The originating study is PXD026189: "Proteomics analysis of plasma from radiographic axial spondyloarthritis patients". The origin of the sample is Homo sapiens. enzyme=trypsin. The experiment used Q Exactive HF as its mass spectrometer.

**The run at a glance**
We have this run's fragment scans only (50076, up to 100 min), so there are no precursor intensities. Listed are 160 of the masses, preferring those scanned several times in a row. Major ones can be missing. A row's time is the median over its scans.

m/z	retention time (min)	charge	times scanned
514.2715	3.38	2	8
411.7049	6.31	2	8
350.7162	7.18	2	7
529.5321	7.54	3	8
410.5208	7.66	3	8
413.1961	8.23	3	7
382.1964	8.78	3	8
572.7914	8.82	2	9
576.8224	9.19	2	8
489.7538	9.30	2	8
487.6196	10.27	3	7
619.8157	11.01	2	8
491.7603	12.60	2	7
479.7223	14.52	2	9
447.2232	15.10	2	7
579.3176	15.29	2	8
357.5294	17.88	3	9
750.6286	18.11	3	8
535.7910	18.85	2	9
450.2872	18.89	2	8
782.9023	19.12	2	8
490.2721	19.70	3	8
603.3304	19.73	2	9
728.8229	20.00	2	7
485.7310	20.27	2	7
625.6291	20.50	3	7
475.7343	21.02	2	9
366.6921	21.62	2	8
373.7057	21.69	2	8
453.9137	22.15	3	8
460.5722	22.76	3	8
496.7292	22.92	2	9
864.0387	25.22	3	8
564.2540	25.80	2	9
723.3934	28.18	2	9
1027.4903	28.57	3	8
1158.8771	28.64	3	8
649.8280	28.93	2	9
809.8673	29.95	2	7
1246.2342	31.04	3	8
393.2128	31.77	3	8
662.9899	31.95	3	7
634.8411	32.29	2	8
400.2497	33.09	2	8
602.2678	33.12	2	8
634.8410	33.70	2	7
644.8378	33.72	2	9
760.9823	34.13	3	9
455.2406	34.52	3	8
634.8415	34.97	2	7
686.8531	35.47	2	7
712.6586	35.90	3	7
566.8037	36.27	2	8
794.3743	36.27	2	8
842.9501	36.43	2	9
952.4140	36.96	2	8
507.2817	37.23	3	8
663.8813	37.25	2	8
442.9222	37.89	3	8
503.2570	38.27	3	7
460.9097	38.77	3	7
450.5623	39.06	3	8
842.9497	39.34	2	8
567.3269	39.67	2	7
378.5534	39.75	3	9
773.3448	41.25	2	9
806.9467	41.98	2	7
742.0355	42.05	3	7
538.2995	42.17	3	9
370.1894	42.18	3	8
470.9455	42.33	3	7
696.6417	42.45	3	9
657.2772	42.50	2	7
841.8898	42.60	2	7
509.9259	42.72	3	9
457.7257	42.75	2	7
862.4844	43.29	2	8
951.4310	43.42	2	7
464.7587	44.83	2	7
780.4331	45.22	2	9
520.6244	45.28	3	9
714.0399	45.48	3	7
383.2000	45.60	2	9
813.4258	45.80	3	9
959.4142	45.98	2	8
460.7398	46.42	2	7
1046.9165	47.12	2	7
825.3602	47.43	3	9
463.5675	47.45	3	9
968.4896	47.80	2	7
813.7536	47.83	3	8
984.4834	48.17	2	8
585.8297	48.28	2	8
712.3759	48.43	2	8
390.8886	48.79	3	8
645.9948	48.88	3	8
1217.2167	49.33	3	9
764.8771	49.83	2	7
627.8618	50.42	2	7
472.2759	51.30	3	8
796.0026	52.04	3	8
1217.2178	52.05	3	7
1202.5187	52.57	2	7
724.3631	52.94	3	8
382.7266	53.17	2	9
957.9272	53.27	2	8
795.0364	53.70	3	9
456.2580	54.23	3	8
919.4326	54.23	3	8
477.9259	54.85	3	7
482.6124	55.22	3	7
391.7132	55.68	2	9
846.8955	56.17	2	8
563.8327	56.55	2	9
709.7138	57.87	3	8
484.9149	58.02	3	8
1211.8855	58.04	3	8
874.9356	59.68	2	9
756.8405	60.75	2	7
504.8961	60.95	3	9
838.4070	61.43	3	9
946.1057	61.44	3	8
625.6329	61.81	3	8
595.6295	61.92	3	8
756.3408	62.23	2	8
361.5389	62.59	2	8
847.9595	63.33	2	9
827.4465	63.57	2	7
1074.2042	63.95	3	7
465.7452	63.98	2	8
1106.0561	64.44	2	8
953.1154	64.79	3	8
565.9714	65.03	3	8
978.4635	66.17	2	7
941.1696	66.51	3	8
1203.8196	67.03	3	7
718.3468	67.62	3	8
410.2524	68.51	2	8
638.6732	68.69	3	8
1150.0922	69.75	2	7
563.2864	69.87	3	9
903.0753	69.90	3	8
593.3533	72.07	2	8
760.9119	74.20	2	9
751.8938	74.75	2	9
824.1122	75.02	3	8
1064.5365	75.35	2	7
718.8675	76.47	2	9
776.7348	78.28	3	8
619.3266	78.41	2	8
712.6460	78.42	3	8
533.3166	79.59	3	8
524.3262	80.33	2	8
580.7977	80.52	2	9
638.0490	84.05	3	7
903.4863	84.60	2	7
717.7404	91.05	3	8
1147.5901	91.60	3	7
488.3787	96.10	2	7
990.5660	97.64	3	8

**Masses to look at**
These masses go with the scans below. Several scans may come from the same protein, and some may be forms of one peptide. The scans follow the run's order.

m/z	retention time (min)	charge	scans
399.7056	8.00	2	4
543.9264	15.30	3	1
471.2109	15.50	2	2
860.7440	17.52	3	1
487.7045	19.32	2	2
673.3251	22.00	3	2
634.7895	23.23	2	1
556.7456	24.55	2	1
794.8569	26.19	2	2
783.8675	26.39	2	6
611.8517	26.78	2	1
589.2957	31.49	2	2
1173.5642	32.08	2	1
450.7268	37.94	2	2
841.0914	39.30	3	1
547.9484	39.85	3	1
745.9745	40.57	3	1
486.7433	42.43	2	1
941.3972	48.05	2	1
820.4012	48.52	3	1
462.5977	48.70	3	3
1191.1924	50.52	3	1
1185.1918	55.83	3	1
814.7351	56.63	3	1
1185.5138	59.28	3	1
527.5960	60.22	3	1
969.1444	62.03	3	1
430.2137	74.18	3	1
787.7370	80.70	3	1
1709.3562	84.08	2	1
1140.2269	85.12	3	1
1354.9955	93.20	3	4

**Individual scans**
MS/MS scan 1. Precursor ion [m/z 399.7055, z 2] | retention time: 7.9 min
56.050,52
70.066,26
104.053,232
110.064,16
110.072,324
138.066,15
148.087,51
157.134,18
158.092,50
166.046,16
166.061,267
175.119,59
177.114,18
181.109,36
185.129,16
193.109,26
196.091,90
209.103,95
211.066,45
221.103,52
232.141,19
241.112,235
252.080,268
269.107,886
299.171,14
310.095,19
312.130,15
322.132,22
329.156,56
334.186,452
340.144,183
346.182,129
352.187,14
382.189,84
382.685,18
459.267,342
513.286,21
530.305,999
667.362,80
Explained peaks: y1 (175.119) | y2 (232.141) | y3 (346.182) | y4 (459.267) | y5 (530.305) | y6 (667.362) | y6(2+) (334.186) | b2 (269.107) | b3 (340.144) | y1-17 (158.092) | y3-17 (329.156) | b3-18 (322.132) | a2 (241.112) | int(AI-28) (157.134) | int(HA-28) (181.109) | int(AI) (185.129) | int(HA) (209.103) | int(AIN) (299.171) | imm M (104.053) | imm H (110.072)
Candidate sequences:
#1 MHAINGR (prob. 99%)

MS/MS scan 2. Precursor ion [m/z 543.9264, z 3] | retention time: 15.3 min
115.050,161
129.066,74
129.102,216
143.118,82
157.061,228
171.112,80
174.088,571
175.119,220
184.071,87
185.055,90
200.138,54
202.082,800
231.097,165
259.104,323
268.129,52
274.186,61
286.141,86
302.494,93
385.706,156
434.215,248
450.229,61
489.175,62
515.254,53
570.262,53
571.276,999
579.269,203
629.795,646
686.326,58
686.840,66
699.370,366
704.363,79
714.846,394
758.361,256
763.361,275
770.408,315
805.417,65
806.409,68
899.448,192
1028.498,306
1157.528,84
Explained peaks: y1 (175.119) | y2 (274.186) | y3 (434.215) | y4 (571.276) | y4(2+) (286.141) | y5 (699.370) | y6 (770.408) | y6(2+) (385.706) | y7 (899.448) | y7(2+) (450.229) | y8 (1028.498) | y9 (1157.528) | y9(2+) (579.269) | y10(2+) (629.795) | y12(2+) (714.846) | y13(2+) (758.361) | b2 (202.082) | b3 (259.104) | y9-18(2+) (570.262) | b2-18 (184.071) | b2-17 (185.055) | a2 (174.088) | int(GL-28) (143.118) | int(GL) (171.112) | int(AK) (200.138) | int(TE) (231.097)
Candidate sequences:
#1 NSGLTEEEAKHC(cam)VR (prob. 99%)

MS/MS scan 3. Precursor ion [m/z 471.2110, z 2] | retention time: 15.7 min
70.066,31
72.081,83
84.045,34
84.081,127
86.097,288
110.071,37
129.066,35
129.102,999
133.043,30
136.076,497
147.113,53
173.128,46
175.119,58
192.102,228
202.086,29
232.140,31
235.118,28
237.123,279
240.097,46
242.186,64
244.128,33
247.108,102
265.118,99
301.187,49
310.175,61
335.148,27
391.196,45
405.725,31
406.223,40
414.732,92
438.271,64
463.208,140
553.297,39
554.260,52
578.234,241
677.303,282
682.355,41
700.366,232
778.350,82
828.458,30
Explained peaks: y1 (175.119) | y2 (335.148) | y3 (463.208) | y4 (578.234) | y5 (677.303) | y6 (778.350) | b2 (265.118) | b2-18 (247.108) | a2 (237.123) | imm V (72.081) | imm Q-17 (84.045) | imm C(cam) (133.043) | imm Y (136.076)
Candidate sequences:
#1 YTVN(deam)QC(cam)R (prob. 95%)

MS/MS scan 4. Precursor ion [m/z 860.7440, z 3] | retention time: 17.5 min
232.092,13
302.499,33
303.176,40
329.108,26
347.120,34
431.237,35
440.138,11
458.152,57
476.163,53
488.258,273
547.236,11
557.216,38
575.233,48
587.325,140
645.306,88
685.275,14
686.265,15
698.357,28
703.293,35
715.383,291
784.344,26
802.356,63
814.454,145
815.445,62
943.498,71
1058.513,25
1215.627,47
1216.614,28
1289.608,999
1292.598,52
Explained peaks: no assignments
Candidate sequences: unassigned

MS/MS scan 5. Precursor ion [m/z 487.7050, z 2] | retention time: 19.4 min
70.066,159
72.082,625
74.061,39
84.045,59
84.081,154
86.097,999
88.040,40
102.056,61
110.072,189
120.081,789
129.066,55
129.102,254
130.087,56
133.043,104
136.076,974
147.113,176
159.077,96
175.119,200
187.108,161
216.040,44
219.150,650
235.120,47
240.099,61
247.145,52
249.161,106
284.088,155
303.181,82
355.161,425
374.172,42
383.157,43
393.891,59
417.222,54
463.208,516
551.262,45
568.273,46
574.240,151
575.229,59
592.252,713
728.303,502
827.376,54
Explained peaks: y1 (175.119) | y2 (303.181) | y3 (463.208) | y4 (592.252) | b3 (284.088) | b4 (383.157) | y4-18 (574.240) | y4-17 (575.229) | a1 (84.045) | a4 (355.161) | imm V (72.082) | imm D (88.040) | imm E (102.056) | imm C(cam) (133.043)
Candidate sequences:
#1 (pyro)-QGDVEC(cam)QR (prob. 99%)

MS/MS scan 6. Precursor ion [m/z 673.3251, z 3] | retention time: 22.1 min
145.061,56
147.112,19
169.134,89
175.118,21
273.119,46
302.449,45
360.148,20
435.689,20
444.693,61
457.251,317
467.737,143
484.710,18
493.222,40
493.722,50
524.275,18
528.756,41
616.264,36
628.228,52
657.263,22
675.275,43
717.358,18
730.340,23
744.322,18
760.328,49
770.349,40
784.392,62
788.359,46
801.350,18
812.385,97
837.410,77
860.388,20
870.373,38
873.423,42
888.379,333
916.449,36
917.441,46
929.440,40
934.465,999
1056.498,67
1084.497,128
Explained peaks: no assignments
Candidate sequences: unidentified

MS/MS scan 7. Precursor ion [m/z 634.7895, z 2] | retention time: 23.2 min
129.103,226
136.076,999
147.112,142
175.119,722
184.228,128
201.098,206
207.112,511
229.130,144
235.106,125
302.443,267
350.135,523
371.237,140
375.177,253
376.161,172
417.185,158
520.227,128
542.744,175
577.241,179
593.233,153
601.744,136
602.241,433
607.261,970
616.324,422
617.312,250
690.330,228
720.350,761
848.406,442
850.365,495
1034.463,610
Explained peaks: y1 (175.119) | y4 (520.227) | y5 (607.261) | y6 (720.350) | y7 (848.406) | y9 (1034.463) | b2 (235.106) | b3 (350.135) | a2 (207.112) | imm Y (136.076)
Candidate sequences:
#1 YADAQLSC(cam)QGR (prob. 99%)

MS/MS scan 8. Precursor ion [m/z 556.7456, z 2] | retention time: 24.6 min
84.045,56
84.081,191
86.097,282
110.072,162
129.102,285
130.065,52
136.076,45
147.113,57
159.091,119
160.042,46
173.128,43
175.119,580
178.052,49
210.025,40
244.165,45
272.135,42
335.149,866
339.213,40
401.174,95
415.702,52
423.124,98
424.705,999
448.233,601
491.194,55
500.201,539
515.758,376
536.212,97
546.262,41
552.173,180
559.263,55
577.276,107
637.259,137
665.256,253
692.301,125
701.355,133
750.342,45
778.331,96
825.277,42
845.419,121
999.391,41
Explained peaks: y1 (175.119) | y2 (335.149) | y3 (448.233) | y4 (577.276) | b5 (536.212) | b6 (665.256) | b7 (778.331) | y4-18 (559.263) | y7-17(2+) (401.174) | a6 (637.259) | a7 (750.342) | imm E-18 (84.045) | imm L/I (86.097)
Candidate sequences:
#1 FM(ox)PSGELC(cam)R (prob. 90%)

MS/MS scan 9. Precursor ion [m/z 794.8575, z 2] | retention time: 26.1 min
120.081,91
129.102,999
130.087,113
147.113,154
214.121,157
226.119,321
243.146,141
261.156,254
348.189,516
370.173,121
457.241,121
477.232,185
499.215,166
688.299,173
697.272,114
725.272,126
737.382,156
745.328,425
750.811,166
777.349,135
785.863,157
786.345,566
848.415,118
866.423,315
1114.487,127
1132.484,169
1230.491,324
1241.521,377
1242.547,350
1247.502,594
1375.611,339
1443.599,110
Explained peaks: y1 (147.113) | y2 (261.156) | y3 (348.189) | y4 (477.232) | y6 (737.382) | y7 (866.423) | y9 (1132.484) | y10 (1247.502) | y11 (1375.611) | y11(2+) (688.299) | y12(2+) (745.328) | b2 (214.121) | b4 (457.241) | b10 (1241.521) | y1-18 (129.102) | y1-17 (130.087) | y2-18 (243.146) | y7-18 (848.415) | y9-18 (1114.487) | y10-17 (1230.491) | parent-18(2+) (785.863) | parent-17(2+) (786.345) | imm F (120.081)
Candidate sequences:
#1 VNKDDEEFIESNK, carrying a sodium ion in place of a proton (+21.982 Da) at an undetermined site (prob. 90%)

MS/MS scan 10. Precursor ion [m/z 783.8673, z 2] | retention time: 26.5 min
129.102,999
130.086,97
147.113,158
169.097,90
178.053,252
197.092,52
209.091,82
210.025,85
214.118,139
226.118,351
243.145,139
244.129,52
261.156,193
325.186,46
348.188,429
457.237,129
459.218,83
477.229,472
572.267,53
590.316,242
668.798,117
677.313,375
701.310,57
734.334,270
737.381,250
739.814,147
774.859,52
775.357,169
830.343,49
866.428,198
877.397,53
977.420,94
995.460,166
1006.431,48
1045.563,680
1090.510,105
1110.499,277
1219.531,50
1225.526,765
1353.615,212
Against scan 9, the neutral mass is about 21.98 Da lighter. Recurring here: that scan's b2, b4, y1, y2, y3, y4, y6 and y7. Shifted by that mass, divided by the ion's charge: that scan's b10 to 1219.531, y9 to 1110.499, y10 to 1225.526, y11 to 1353.615, y11(2+) to 677.313.
Explained peaks: y1 (147.113) | y2 (261.156) | y3 (348.188) | y4 (477.229) | y5 (590.316) | y6 (737.381) | y7 (866.428) | y8 (995.460) | y9 (1110.499) | y10 (1225.526) | y11 (1353.615) | y11(2+) (677.313) | y12(2+) (734.334) | b2 (214.118) | b4 (457.237) | b5 (572.267) | b6 (701.310) | b7 (830.343) | b8 (977.420) | b9 (1090.510) | b10 (1219.531) | y1-18 (129.102) | y1-17 (130.086) | y2-18 (243.145) | y2-17 (244.129) | y4-18 (459.218) | y11-17(2+) (668.798) | b2-17 (197.092) | b3-17 (325.186) | parent-18(2+) (774.859) | parent-17(2+) (775.357)
Candidate sequences:
#1 VNKDDEEFIESNK (prob. 99%)

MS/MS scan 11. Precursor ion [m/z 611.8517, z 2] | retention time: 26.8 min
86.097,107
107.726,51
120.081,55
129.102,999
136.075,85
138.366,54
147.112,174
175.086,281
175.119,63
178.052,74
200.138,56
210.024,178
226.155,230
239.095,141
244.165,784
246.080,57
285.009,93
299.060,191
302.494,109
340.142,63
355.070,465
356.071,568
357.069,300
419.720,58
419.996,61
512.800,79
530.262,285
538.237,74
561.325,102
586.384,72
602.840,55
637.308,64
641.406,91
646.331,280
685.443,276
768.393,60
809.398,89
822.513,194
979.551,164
Explained peaks: y1 (147.112) | y2 (244.165) | y5 (586.384) | y7 (822.513) | y8(2+) (512.800) | y9(2+) (561.325) | b4 (538.237) | b5 (637.308) | b8 (979.551) | y1-18 (129.102) | y2-18 (226.155) | parent-18(2+) (602.840) | imm L/I (86.097)
Candidate sequences:
#1 TPW(ox)HVTIKPK (prob. 75%)
#2 anything else (prob. 25%)

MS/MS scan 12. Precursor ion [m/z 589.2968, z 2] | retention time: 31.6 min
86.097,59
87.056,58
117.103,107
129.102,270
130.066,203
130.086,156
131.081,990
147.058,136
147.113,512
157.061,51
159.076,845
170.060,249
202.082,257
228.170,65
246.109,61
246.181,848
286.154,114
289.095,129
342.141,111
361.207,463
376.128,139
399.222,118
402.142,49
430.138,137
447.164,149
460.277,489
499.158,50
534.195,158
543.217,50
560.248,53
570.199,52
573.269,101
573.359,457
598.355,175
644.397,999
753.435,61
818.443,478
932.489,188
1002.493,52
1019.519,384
Explained peaks: no assignments
Candidate sequences: no confident match

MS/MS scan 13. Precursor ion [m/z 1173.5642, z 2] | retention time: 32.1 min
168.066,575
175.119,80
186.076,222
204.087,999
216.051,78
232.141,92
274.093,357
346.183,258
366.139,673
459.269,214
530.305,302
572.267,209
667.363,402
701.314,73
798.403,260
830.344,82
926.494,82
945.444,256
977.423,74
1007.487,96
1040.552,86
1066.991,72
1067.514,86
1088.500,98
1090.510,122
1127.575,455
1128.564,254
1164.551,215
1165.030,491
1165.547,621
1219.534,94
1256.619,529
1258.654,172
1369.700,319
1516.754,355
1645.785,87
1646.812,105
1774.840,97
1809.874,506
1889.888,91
Compared with scan 10, this peptide measures about 779.39 Da heavier. Shared peaks include that scan's b5, b6, b7, b8, b9 and b10. Moved by the same mass: that scan's y1 to 926.494 (y8 here), y2 to 1040.552 (y9 here), y3 to 1127.575 (y10 here), y4 to 1256.619 (y11 here), y5 to 1369.700 (y12 here).
Explained peaks: y1 (175.119) | y2 (232.141) | y3 (346.183) | y4 (459.269) | y5 (530.305) | y6 (667.363) | y7 (798.403) | y8 (926.494) | y9 (1040.552) | y10 (1127.575) | y11 (1256.619) | y12 (1369.700) | y13 (1516.754) | y14 (1645.785) | y15 (1774.840) | y16 (1889.888) | y16(2+) (945.444) | y18(2+) (1066.991) | b5 (572.267) | b6 (701.314) | b7 (830.344) | b8 (977.423) | b9 (1090.510) | b10 (1219.534) | parent-18(2+) (1164.551) | parent-17(2+) (1165.030)
Candidate sequences:
#1 VNKDDEEFIESNKMHAINGR (prob. 99%)

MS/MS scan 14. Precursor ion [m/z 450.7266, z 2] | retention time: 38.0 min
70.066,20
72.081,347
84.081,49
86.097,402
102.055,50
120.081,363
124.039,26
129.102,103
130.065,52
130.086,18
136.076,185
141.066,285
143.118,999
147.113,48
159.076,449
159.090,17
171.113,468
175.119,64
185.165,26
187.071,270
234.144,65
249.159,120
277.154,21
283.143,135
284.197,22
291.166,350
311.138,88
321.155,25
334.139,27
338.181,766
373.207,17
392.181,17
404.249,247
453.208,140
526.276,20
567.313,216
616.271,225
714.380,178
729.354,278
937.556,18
Explained peaks: y1 (147.113) | y2 (234.144) | y3 (291.166) | y4 (404.249) | y5 (567.313) | y6 (714.380) | b2 (187.071) | b3 (334.139) | y1-18 (129.102) | y1-17 (130.086) | a2 (159.076) | imm K-17 (84.081) | imm L/I (86.097) | imm E (102.055) | imm F (120.081) | imm Y (136.076)
Candidate sequences:
#1 GEFYIGSK (prob. 99%)

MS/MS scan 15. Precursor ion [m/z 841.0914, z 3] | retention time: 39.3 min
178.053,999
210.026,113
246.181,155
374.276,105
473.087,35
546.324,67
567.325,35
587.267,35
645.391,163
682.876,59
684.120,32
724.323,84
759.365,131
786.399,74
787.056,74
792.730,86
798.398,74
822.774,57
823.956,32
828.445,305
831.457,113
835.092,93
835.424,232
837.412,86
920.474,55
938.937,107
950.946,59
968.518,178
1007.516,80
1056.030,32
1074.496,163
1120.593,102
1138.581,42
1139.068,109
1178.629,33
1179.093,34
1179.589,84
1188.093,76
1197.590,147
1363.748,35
Explained peaks: no assignments
Candidate sequences: unassigned

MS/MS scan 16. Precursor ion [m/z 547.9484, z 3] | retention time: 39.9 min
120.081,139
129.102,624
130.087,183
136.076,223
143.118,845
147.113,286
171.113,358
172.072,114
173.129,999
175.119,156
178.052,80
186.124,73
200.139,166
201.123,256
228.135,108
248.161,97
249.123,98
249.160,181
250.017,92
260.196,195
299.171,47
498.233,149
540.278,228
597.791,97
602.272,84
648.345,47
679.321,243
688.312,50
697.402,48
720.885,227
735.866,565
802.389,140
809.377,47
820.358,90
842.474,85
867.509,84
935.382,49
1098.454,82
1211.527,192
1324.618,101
Explained peaks: y1 (175.119) | y13(2+) (679.321) | y14(2+) (735.866) | b2 (171.113) | a2 (143.118) | imm Y (136.076)
Candidate sequences:
#1 AVIGSGYSEITMAVSR via the M+1 peak (prob. 50%)
#2 EAM(ox)QRIHDRGNIGK via the M+1 peak (prob. 15%)
#3 anything else (prob. 35%)
More than one peptide fits the precursor and some of the fragments.

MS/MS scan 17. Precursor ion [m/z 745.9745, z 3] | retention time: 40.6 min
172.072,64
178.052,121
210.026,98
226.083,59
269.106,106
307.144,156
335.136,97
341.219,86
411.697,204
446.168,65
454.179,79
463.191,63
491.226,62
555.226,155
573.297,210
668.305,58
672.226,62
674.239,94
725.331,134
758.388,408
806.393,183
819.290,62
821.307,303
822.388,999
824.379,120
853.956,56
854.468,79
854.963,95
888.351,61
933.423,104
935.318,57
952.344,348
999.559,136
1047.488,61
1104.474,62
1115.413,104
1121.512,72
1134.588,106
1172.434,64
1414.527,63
Explained peaks: y2 (307.144) | y3 (454.179) | y4 (555.226) | y5 (668.305) | y6 (725.331) | y7 (822.388) | y7(2+) (411.697) | y10 (1121.512) | b2 (269.106) | b6 (674.239) | b7 (821.307) | b8 (952.344) | b9 (1115.413) | b10 (1172.434) | b12 (1414.527) | y4-64 (491.226) | y7-64 (758.388) | y8-17 (933.423) | y10-17 (1104.474) | b8-64 (888.351) | b8-17 (935.318) | int(NG) (172.072) | int(YGN) (335.136) | int(YGNQ) (463.191)
Candidate sequences:
#1 MHSM(ox)NGFMYGNQPGLTM(ox)C(cam)K (prob. 95%)

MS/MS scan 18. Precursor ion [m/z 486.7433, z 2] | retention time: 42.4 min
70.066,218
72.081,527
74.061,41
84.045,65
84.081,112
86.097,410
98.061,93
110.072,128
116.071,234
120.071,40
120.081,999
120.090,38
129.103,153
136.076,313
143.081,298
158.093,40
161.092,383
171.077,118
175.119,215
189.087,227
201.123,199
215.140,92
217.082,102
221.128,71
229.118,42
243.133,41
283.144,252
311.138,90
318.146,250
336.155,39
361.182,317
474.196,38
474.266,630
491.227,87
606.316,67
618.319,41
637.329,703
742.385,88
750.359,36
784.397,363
Explained peaks: y1 (175.119) | y3 (361.182) | y4 (474.266) | y5 (637.329) | y6 (784.397) | b2 (189.087) | b3 (336.155) | y1-17 (158.093) | b2-18 (171.077) | b3-18 (318.146) | a2 (161.092) | int(FY-28) (283.144) | int(FY) (311.138) | imm T (74.061) | imm E-18 (84.045) | imm L/I (86.097) | imm F (120.081) | imm Y (136.076)
Candidate sequences:
#1 STFYLGER (prob. 99%)

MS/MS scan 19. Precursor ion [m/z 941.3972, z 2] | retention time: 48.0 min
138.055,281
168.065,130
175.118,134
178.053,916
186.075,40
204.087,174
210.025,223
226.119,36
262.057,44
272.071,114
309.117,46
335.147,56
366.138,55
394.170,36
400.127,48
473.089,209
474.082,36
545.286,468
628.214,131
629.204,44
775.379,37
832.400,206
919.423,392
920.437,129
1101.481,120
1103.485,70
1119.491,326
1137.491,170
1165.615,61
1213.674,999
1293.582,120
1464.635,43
Explained peaks: y1 (175.118) | y2 (335.147) | y4 (545.286) | y6 (775.379) | y7 (832.400) | y8 (919.423) | y9 (1137.491) | y11 (1293.582) | y13 (1464.635) | y9-18 (1119.491) | b2-18 (272.071) | b3-18 (400.127) | b6-18 (628.214) | b6-17 (629.204)
Candidate sequences:
#1 EC(cam)QGNGVW(diox)SGTEPIC(cam)R (prob. 90%)

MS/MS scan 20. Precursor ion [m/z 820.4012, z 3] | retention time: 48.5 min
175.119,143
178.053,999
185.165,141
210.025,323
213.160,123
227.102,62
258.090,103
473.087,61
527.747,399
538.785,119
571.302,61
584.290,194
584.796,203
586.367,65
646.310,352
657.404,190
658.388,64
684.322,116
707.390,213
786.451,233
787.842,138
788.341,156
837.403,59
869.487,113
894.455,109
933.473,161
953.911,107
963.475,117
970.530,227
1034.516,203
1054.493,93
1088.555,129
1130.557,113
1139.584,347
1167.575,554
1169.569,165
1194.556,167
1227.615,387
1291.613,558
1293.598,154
Explained peaks: y1 (175.119) | y5 (586.367) | y6 (657.404) | y7 (786.451) | y8 (933.473) | y9 (1034.516) | y10 (1194.556) | y11 (1291.613) | y11(2+) (646.310) | b6 (684.322) | b8 (894.455) | b9 (1054.493) | b9(2+) (527.747) | b10 (1167.575) | b10(2+) (584.290) | y8-64 (869.487) | y9-64 (970.530) | y10-64 (1130.557) | y11-64 (1227.615) | a10 (1139.584) | int(PC(cam)) (258.090) | b10(2+) M+1 (584.796)
Candidate sequences:
#1 MSTHARPIC(cam)LPC(cam)TM(ox)EANLALR via the M+1 peak (prob. 99%)

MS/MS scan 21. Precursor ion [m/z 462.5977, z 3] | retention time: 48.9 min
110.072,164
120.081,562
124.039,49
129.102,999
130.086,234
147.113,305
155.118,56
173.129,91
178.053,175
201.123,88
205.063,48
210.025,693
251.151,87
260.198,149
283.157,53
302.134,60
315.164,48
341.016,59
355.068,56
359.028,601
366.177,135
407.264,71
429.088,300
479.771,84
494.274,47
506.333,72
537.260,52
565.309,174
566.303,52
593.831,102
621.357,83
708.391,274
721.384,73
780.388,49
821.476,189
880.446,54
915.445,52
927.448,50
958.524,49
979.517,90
Explained peaks: y1 (147.113) | y2 (260.198) | y3 (407.264) | y4 (506.333) | y5 (621.357) | y6 (708.391) | y7 (821.476) | y8 (958.524) | y8(2+) (479.771) | y10(2+) (593.831) | b3 (315.164) | b5 (565.309) | b5(2+) (283.157) | b8 (880.446) | b9 (979.517) | y1-18 (129.102) | y1-17 (130.086) | int(LS-28) (173.129) | int(LS) (201.123) | int(LH) (251.151) | int(SDV) (302.134) | int(DLH) (366.177) | int(KDLH) (494.274) | imm H (110.072) | imm F (120.081)
Candidate sequences:
#1 AKDLHLSDVFLK (prob. 99%)

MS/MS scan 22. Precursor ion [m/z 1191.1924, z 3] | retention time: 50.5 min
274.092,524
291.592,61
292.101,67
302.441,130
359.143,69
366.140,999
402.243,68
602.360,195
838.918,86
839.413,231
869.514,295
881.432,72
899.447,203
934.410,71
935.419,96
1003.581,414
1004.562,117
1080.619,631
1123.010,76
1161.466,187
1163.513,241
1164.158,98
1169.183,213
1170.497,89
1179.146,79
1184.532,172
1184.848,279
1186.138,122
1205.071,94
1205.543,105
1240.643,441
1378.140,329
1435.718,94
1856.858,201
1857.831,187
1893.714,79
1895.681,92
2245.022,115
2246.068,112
Explained peaks: y4 (402.243) | y6 (602.360) | y9 (869.514) | y11 (1080.619) | y12 (1240.643) | y17(2+) (838.918) | y24(2+) (1205.071) | b9 (1161.466) | b16 (1893.714) | parent-64(3+) (1169.183) | parent-18(3+) (1184.532) | parent-17(3+) (1184.848) | y17(2+) M+1 (839.413)
Candidate sequences:
#1 QC(cam)RPNGM(ox)WDGETAVC(cam)DNGAGHC(cam)PNPGISLGAVR via the M+2 peak (prob. 25%)
#2 QC(cam)RPNGM(ox)WDGETAVC(cam)DN(deam)GAGHC(cam)PNPGISLGAVR via the M+1 peak (prob. 20%)
#3 QC(cam)RPNGMW(ox)DGETAVC(cam)DNGAGHC(cam)PNPGISLGAVR via the M+2 peak (prob. 10%)
#4 anything else (prob. 45%)

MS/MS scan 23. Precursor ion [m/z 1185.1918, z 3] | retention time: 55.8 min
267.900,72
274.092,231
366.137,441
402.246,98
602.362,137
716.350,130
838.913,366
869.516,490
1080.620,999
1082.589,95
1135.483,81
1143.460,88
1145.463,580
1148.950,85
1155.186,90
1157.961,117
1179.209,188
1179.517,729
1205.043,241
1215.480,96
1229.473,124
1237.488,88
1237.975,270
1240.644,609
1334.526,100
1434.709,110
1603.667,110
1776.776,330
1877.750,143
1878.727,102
Explained peaks: y4 (402.246) | y6 (602.362) | y9 (869.516) | y11 (1080.620) | y12 (1240.644) | y14 (1434.709) | y17(2+) (838.913) | y24(2+) (1205.043) | b9 (1145.463) | b16 (1877.750) | b22(2+) (1237.488) | b21-17(2+) (1148.950) | b24-17(2+) (1334.526) | parent-18(3+) (1179.209) | parent-17(3+) (1179.517)
Candidate sequences:
#1 QC(cam)RPNGMWDGETAVC(cam)DNGAGHC(cam)PNPGISLGAVR (prob. 90%)

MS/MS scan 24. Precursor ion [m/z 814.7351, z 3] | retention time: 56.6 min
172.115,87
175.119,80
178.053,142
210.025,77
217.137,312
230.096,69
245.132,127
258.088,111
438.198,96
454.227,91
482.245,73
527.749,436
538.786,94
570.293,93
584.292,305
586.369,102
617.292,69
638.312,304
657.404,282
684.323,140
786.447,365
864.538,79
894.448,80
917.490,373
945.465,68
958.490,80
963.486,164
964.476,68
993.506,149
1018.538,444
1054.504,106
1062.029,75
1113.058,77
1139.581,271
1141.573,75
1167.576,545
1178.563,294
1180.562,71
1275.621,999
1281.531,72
Explained peaks: y1 (175.119) | y5 (586.369) | y6 (657.404) | y7 (786.447) | y8 (917.490) | y9 (1018.538) | y10 (1178.563) | y11 (1275.621) | y11(2+) (638.312) | y17(2+) (993.506) | y18(2+) (1062.029) | b6 (684.323) | b9 (1054.504) | b9(2+) (527.749) | b10 (1167.576) | b10(2+) (584.292) | a10 (1139.581) | int(PC(cam)-28) (230.096) | int(PC(cam)) (258.088)
Candidate sequences:
#1 MSTHARPIC(cam)LPC(cam)TMEANLALR (prob. 99%)

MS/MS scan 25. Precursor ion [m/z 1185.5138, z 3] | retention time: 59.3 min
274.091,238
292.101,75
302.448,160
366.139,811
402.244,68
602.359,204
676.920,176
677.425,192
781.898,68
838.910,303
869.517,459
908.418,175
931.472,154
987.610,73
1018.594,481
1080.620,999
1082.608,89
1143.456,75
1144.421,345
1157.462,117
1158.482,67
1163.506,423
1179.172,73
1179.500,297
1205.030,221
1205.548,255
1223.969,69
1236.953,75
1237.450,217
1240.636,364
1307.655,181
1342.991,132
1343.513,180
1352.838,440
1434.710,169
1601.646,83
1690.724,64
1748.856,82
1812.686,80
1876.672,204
Explained peaks: y4 (402.244) | y6 (602.359) | y9 (869.517) | y11 (1080.620) | y12 (1240.636) | y14 (1434.710) | y16(2+) (781.898) | y24(2+) (1205.548) | b24(2+) (1343.513) | b32(2+) (1690.724) | parent-18(3+) (1179.500)
Candidate sequences:
#1 QC(cam)RPNGMWDGETAVC(cam)DN(deam)GAGHC(cam)PNPGISLGAVR (prob. 45%)
#2 QC(cam)RPN(deam)GMWDGETAVC(cam)DNGAGHC(cam)PNPGISLGAVR (prob. 15%)
#3 anything else (prob. 40%)
The peaks do not settle the modification site.

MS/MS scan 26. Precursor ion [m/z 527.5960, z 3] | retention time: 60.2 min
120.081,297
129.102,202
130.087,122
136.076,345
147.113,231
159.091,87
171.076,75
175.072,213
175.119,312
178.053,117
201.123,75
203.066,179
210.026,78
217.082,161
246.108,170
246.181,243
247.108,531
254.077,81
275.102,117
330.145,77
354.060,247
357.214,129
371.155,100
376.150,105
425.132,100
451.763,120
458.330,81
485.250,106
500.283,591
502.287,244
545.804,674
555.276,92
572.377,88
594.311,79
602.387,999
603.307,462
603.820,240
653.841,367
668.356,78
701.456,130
Explained peaks: y1 (175.119) | y4 (500.283) | y7(2+) (451.763) | y8(2+) (502.287) | y9(2+) (545.804) | y11(2+) (653.841) | b2 (275.102) | b3 (376.150) | y10-18(2+) (594.311) | a2 (247.108) | int(DS-28) (175.072) | int(DS) (203.066) | int(TD) (217.082) | imm F (120.081) | imm Y (136.076)
Candidate sequences:
#1 (pyro)-QYTDSTFRVPVER (prob. 99%)

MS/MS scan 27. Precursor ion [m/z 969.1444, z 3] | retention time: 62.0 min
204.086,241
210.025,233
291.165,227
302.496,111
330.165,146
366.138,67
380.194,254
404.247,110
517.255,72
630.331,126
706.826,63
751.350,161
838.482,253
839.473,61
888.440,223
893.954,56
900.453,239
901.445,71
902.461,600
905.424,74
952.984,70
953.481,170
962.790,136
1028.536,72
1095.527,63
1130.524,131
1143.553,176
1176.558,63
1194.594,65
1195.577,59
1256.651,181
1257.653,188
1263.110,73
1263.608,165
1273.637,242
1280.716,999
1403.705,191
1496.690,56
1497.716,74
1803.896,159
Explained peaks: y3 (291.165) | y4 (404.247) | y8 (900.453) | y9 (1028.536) | y10 (1143.553) | y11 (1256.651) | y12 (1403.705) | y16(2+) (888.440) | y21(2+) (1194.594) | y22(2+) (1263.110) | b3 (380.194) | b4 (517.255) | b5 (630.331) | b13(2+) (751.350) | b12-18(2+) (706.826) | parent-18(3+) (962.790) | y11 M+1 (1257.653) | y22(2+) M+1 (1263.608)
Candidate sequences:
#1 ELHHLQEQNVSN(deam)AFLDKGEFYIGSK via the M+1 peak (prob. 60%)
#2 ELHHLQ(deam)EQNVSNAFLDKGEFYIGSK via the M+1 peak (prob. 30%)

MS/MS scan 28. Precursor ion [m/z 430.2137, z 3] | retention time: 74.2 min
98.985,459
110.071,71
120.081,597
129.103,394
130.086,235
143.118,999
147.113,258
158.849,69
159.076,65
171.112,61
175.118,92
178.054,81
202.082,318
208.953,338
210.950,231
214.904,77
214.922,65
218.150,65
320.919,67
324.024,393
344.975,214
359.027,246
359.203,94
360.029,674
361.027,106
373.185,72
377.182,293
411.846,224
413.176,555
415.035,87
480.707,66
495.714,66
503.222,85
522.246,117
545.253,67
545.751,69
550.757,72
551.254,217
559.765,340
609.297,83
Explained peaks: y1 (147.113) | y2 (218.150) | y9(2+) (503.222) | y10(2+) (559.765) | y11(2+) (609.297) | b2 (171.112) | y1-18 (129.103) | y1-17 (130.086) | y10-18(2+) (550.757) | y10-17(2+) (551.254) | a2 (143.118) | imm F (120.081)
Candidate sequences:
#1 AVISPGFDVFAK + a calcium ion in place of two protons (+37.947 Da) (site open) (prob. 40%)
#2 anything else (prob. 60%)

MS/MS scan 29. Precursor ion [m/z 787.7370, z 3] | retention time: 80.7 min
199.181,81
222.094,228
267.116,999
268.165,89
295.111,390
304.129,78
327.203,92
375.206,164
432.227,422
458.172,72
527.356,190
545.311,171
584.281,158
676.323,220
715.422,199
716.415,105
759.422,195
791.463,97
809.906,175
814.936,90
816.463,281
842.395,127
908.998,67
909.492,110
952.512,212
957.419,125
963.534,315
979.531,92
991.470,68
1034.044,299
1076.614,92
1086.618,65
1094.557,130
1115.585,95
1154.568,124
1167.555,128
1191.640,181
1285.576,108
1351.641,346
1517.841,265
Explained peaks: y3 (375.206) | y4 (432.227) | y5 (545.311) | y7 (715.422) | y8 (816.463) | y9 (963.534) | y10 (1076.614) | y11 (1191.640) | y14 (1517.841) | y14(2+) (759.422) | y17(2+) (908.998) | y18(2+) (952.512) | y19(2+) (1034.044) | y20(2+) (1115.585) | b2 (295.111) | b3 (458.172) | b11 (1285.576) | y15-18(2+) (814.936) | a2 (267.116) | int(IGP) (268.165) | int(PTK) (327.203) | y17(2+) M+1 (909.492)
Candidate sequences:
#1 MYYSAVEPTKDIFTGLIGPMK (prob. 99%)
Another precursor seems to contribute: LLQDEFPGIPSPLDAAVEC(cam)HR [z=3] - y7 (842.395) | y8 (957.419) | y10 (1167.555) | y12 (1351.641)

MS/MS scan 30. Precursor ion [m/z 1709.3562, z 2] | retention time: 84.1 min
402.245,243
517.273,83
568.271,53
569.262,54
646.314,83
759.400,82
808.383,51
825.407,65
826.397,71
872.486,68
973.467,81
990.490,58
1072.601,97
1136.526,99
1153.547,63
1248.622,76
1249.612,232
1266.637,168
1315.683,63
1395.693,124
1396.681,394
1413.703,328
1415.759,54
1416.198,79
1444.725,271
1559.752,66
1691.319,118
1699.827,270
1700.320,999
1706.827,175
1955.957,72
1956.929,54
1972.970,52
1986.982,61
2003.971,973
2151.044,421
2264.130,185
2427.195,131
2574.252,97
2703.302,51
Explained peaks: y3 (402.245) | y4 (517.273) | y5 (646.314) | y6 (759.400) | y7 (872.486) | y9 (1072.601) | y11 (1315.683) | y12 (1444.725) | y13 (1559.752) | y14 (1706.827) | y17 (2003.971) | y18 (2151.044) | y19 (2264.130) | y20 (2427.195) | y21 (2574.252) | y22 (2703.302) | y23(2+) (1416.198) | b8 (990.490) | b9 (1153.547) | b10 (1266.637) | b11 (1413.703) | b16 (1972.970) | y17-17 (1986.982) | b5-18 (568.271) | b5-17 (569.262) | b7-18 (825.407) | b7-17 (826.397) | b8-17 (973.467) | b9-17 (1136.526) | b10-18 (1248.622) | b10-17 (1249.612) | b11-18 (1395.693) | b11-17 (1396.681) | b16-17 (1955.957) | parent-18(2+) (1699.827) | parent-17(2+) (1700.320)
Candidate sequences:
#1 QKDVDKEFYLFPTVFDENESLLLEDNIR via the M+1 peak (prob. 99%)

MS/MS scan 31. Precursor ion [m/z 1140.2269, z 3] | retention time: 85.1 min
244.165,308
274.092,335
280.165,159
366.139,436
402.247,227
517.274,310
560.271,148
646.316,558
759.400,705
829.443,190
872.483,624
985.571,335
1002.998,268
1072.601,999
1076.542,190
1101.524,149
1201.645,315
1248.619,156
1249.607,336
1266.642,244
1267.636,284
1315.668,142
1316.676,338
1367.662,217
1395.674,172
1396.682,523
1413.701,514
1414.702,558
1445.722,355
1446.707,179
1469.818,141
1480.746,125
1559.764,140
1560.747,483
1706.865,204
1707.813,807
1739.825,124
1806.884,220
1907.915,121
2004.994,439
Explained peaks: y3 (402.247) | y4 (517.274) | y5 (646.316) | y6 (759.400) | y7 (872.483) | y8 (985.571) | y9 (1072.601) | y10 (1201.645) | y11 (1316.676) | y12 (1445.722) | y13 (1560.747) | y14 (1707.813) | y15 (1806.884) | y16 (1907.915) | y17 (2004.994) | y17(2+) (1002.998) | y18(2+) (1076.542) | b10 (1266.642) | b11 (1413.701) | b10-18 (1248.619) | b10-17 (1249.607) | b11-17 (1396.682) | int(PTVFD) (560.271) | b10 M+1 (1267.636) | b11 M+1 (1414.702)
Candidate sequences:
#1 QKDVDKEFYLFPTVFDEN(deam)ESLLLEDNIR via the M+1 peak (prob. 75%)
#2 anything else (prob. 25%)

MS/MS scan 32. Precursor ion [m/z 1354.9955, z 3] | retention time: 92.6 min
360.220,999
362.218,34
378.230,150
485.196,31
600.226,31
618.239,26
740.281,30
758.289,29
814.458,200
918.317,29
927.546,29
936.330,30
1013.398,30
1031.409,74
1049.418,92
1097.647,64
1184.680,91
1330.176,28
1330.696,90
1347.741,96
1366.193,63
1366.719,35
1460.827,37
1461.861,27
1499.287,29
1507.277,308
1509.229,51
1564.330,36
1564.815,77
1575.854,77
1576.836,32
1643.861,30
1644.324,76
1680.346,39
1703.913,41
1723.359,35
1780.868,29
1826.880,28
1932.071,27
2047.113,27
Explained peaks: y7 (814.458) | y8 (927.546) | y10 (1097.647) | y11 (1184.680) | y12 (1347.741) | y13 (1460.827) | y14 (1575.854) | y17 (1932.071) | y23(2+) (1330.696) | y24(2+) (1366.193) | y28(2+) (1644.324) | y30(2+) (1723.359) | y31(2+) (1780.868) | b7 (618.239) | b10 (936.330) | b11 (1049.418) | b6-18 (485.196) | b7-18 (600.226) | b9-18 (758.289) | b10-18 (918.317) | b11-18 (1031.409)
Candidate sequences:
#1 SGAGTEDSAC(cam)IPWAYYSTVDQ(deam)VKDLYSGLIGPLIVC(cam)R (prob. 80%)
#2 anything else (prob. 20%)

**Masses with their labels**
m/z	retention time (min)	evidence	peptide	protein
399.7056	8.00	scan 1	MHAINGR	CP
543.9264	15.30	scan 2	NSGLTEEEAKHC(cam)VR	C6
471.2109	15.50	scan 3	YTVN(deam)QC(cam)R	CP
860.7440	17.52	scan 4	unknown	-
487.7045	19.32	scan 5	(pyro)-QGDVEC(cam)QR	C6
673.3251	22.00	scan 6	unknown	-
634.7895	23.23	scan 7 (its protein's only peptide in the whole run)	YADAQLSC(cam)QGR	COLEC11 (rests on one peptide)
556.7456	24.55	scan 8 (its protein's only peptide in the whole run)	FM(ox)PSGELC(cam)R	ADAM21 (rests on one peptide)
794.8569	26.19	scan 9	VNKDDEEFIESNK plus a sodium ion in place of a proton (+21.982 Da), site not determined	CP
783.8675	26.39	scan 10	VNKDDEEFIESNK	CP
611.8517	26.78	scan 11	TPW(ox)HVTIKPK (uncertain)	C2, if the peptide is right
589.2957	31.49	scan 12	unknown	-
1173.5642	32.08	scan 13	VNKDDEEFIESNKMHAINGR	CP
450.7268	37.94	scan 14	GEFYIGSK	CP
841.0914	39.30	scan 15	unknown	-
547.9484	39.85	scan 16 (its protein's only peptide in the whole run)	AVIGSGYSEITMAVSR via the M+1 peak (uncertain)	GPRC6A, if the peptide is right (rests on one peptide)
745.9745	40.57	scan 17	MHSM(ox)NGFMYGNQPGLTM(ox)C(cam)K	CP
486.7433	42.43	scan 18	STFYLGER	CP
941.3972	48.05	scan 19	EC(cam)QGNGVW(diox)SGTEPIC(cam)R	C2
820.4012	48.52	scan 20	MSTHARPIC(cam)LPC(cam)TM(ox)EANLALR via the M+1 peak	C2
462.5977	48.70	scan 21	AKDLHLSDVFLK	C6
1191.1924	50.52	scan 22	QC(cam)RPNGM(ox)WDGETAVC(cam)DNGAGHC(cam)PNPGISLGAVR via the M+2 peak (only a guess)	C2, if the peptide is right
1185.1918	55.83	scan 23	QC(cam)RPNGMWDGETAVC(cam)DNGAGHC(cam)PNPGISLGAVR	C2
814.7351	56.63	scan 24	MSTHARPIC(cam)LPC(cam)TMEANLALR	C2
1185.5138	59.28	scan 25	QC(cam)RPNGMWDGETAVC(cam)DN(deam)GAGHC(cam)PNPGISLGAVR (only a guess)	C2, if the peptide is right
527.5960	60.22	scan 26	(pyro)-QYTDSTFRVPVER	CP
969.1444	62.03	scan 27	ELHHLQEQNVSN(deam)AFLDKGEFYIGSK via the M+1 peak (uncertain)	CP
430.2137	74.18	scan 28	AVISPGFDVFAK plus a calcium ion in place of two protons (+37.947 Da), site not determined (only a guess)	C2, if the peptide is right
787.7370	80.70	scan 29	MYYSAVEPTKDIFTGLIGPMK	CP
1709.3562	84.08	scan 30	QKDVDKEFYLFPTVFDENESLLLEDNIR via the M+1 peak	CP
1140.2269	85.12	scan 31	QKDVDKEFYLFPTVFDEN(deam)ESLLLEDNIR via the M+1 peak (uncertain)	CP, if the peptide is right
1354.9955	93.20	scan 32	SGAGTEDSAC(cam)IPWAYYSTVDQ(deam)VKDLYSGLIGPLIVC(cam)R (uncertain)	CP, if the peptide is right

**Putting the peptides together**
- Scans 1, 3, 9, 10, 13, 14, 17, 18, 26, 27, 29 and 30: 11 peptides of Ceruloplasmin (CP, P00450). These scans cover residues 538-558, 571-598, 620-638, 713-719, 725-732, 754-778, 786-798 and 945-964 of its 1065 residues. Scans 31 and 32 may belong here too.
- Scans 2, 5 and 21: 3 peptides of Complement component C6 (C6, P13671). These scans cover residues 329-340, 388-401 and 694-701 of its 934 residues.
- Scans 19, 20, 23 and 24: 3 peptides of Complement C2 (C2, P06681). These scans cover residues 130-162, 190-205 and 573-593 of its 752 residues. Scans 11, 22, 25 and 28 may belong here too.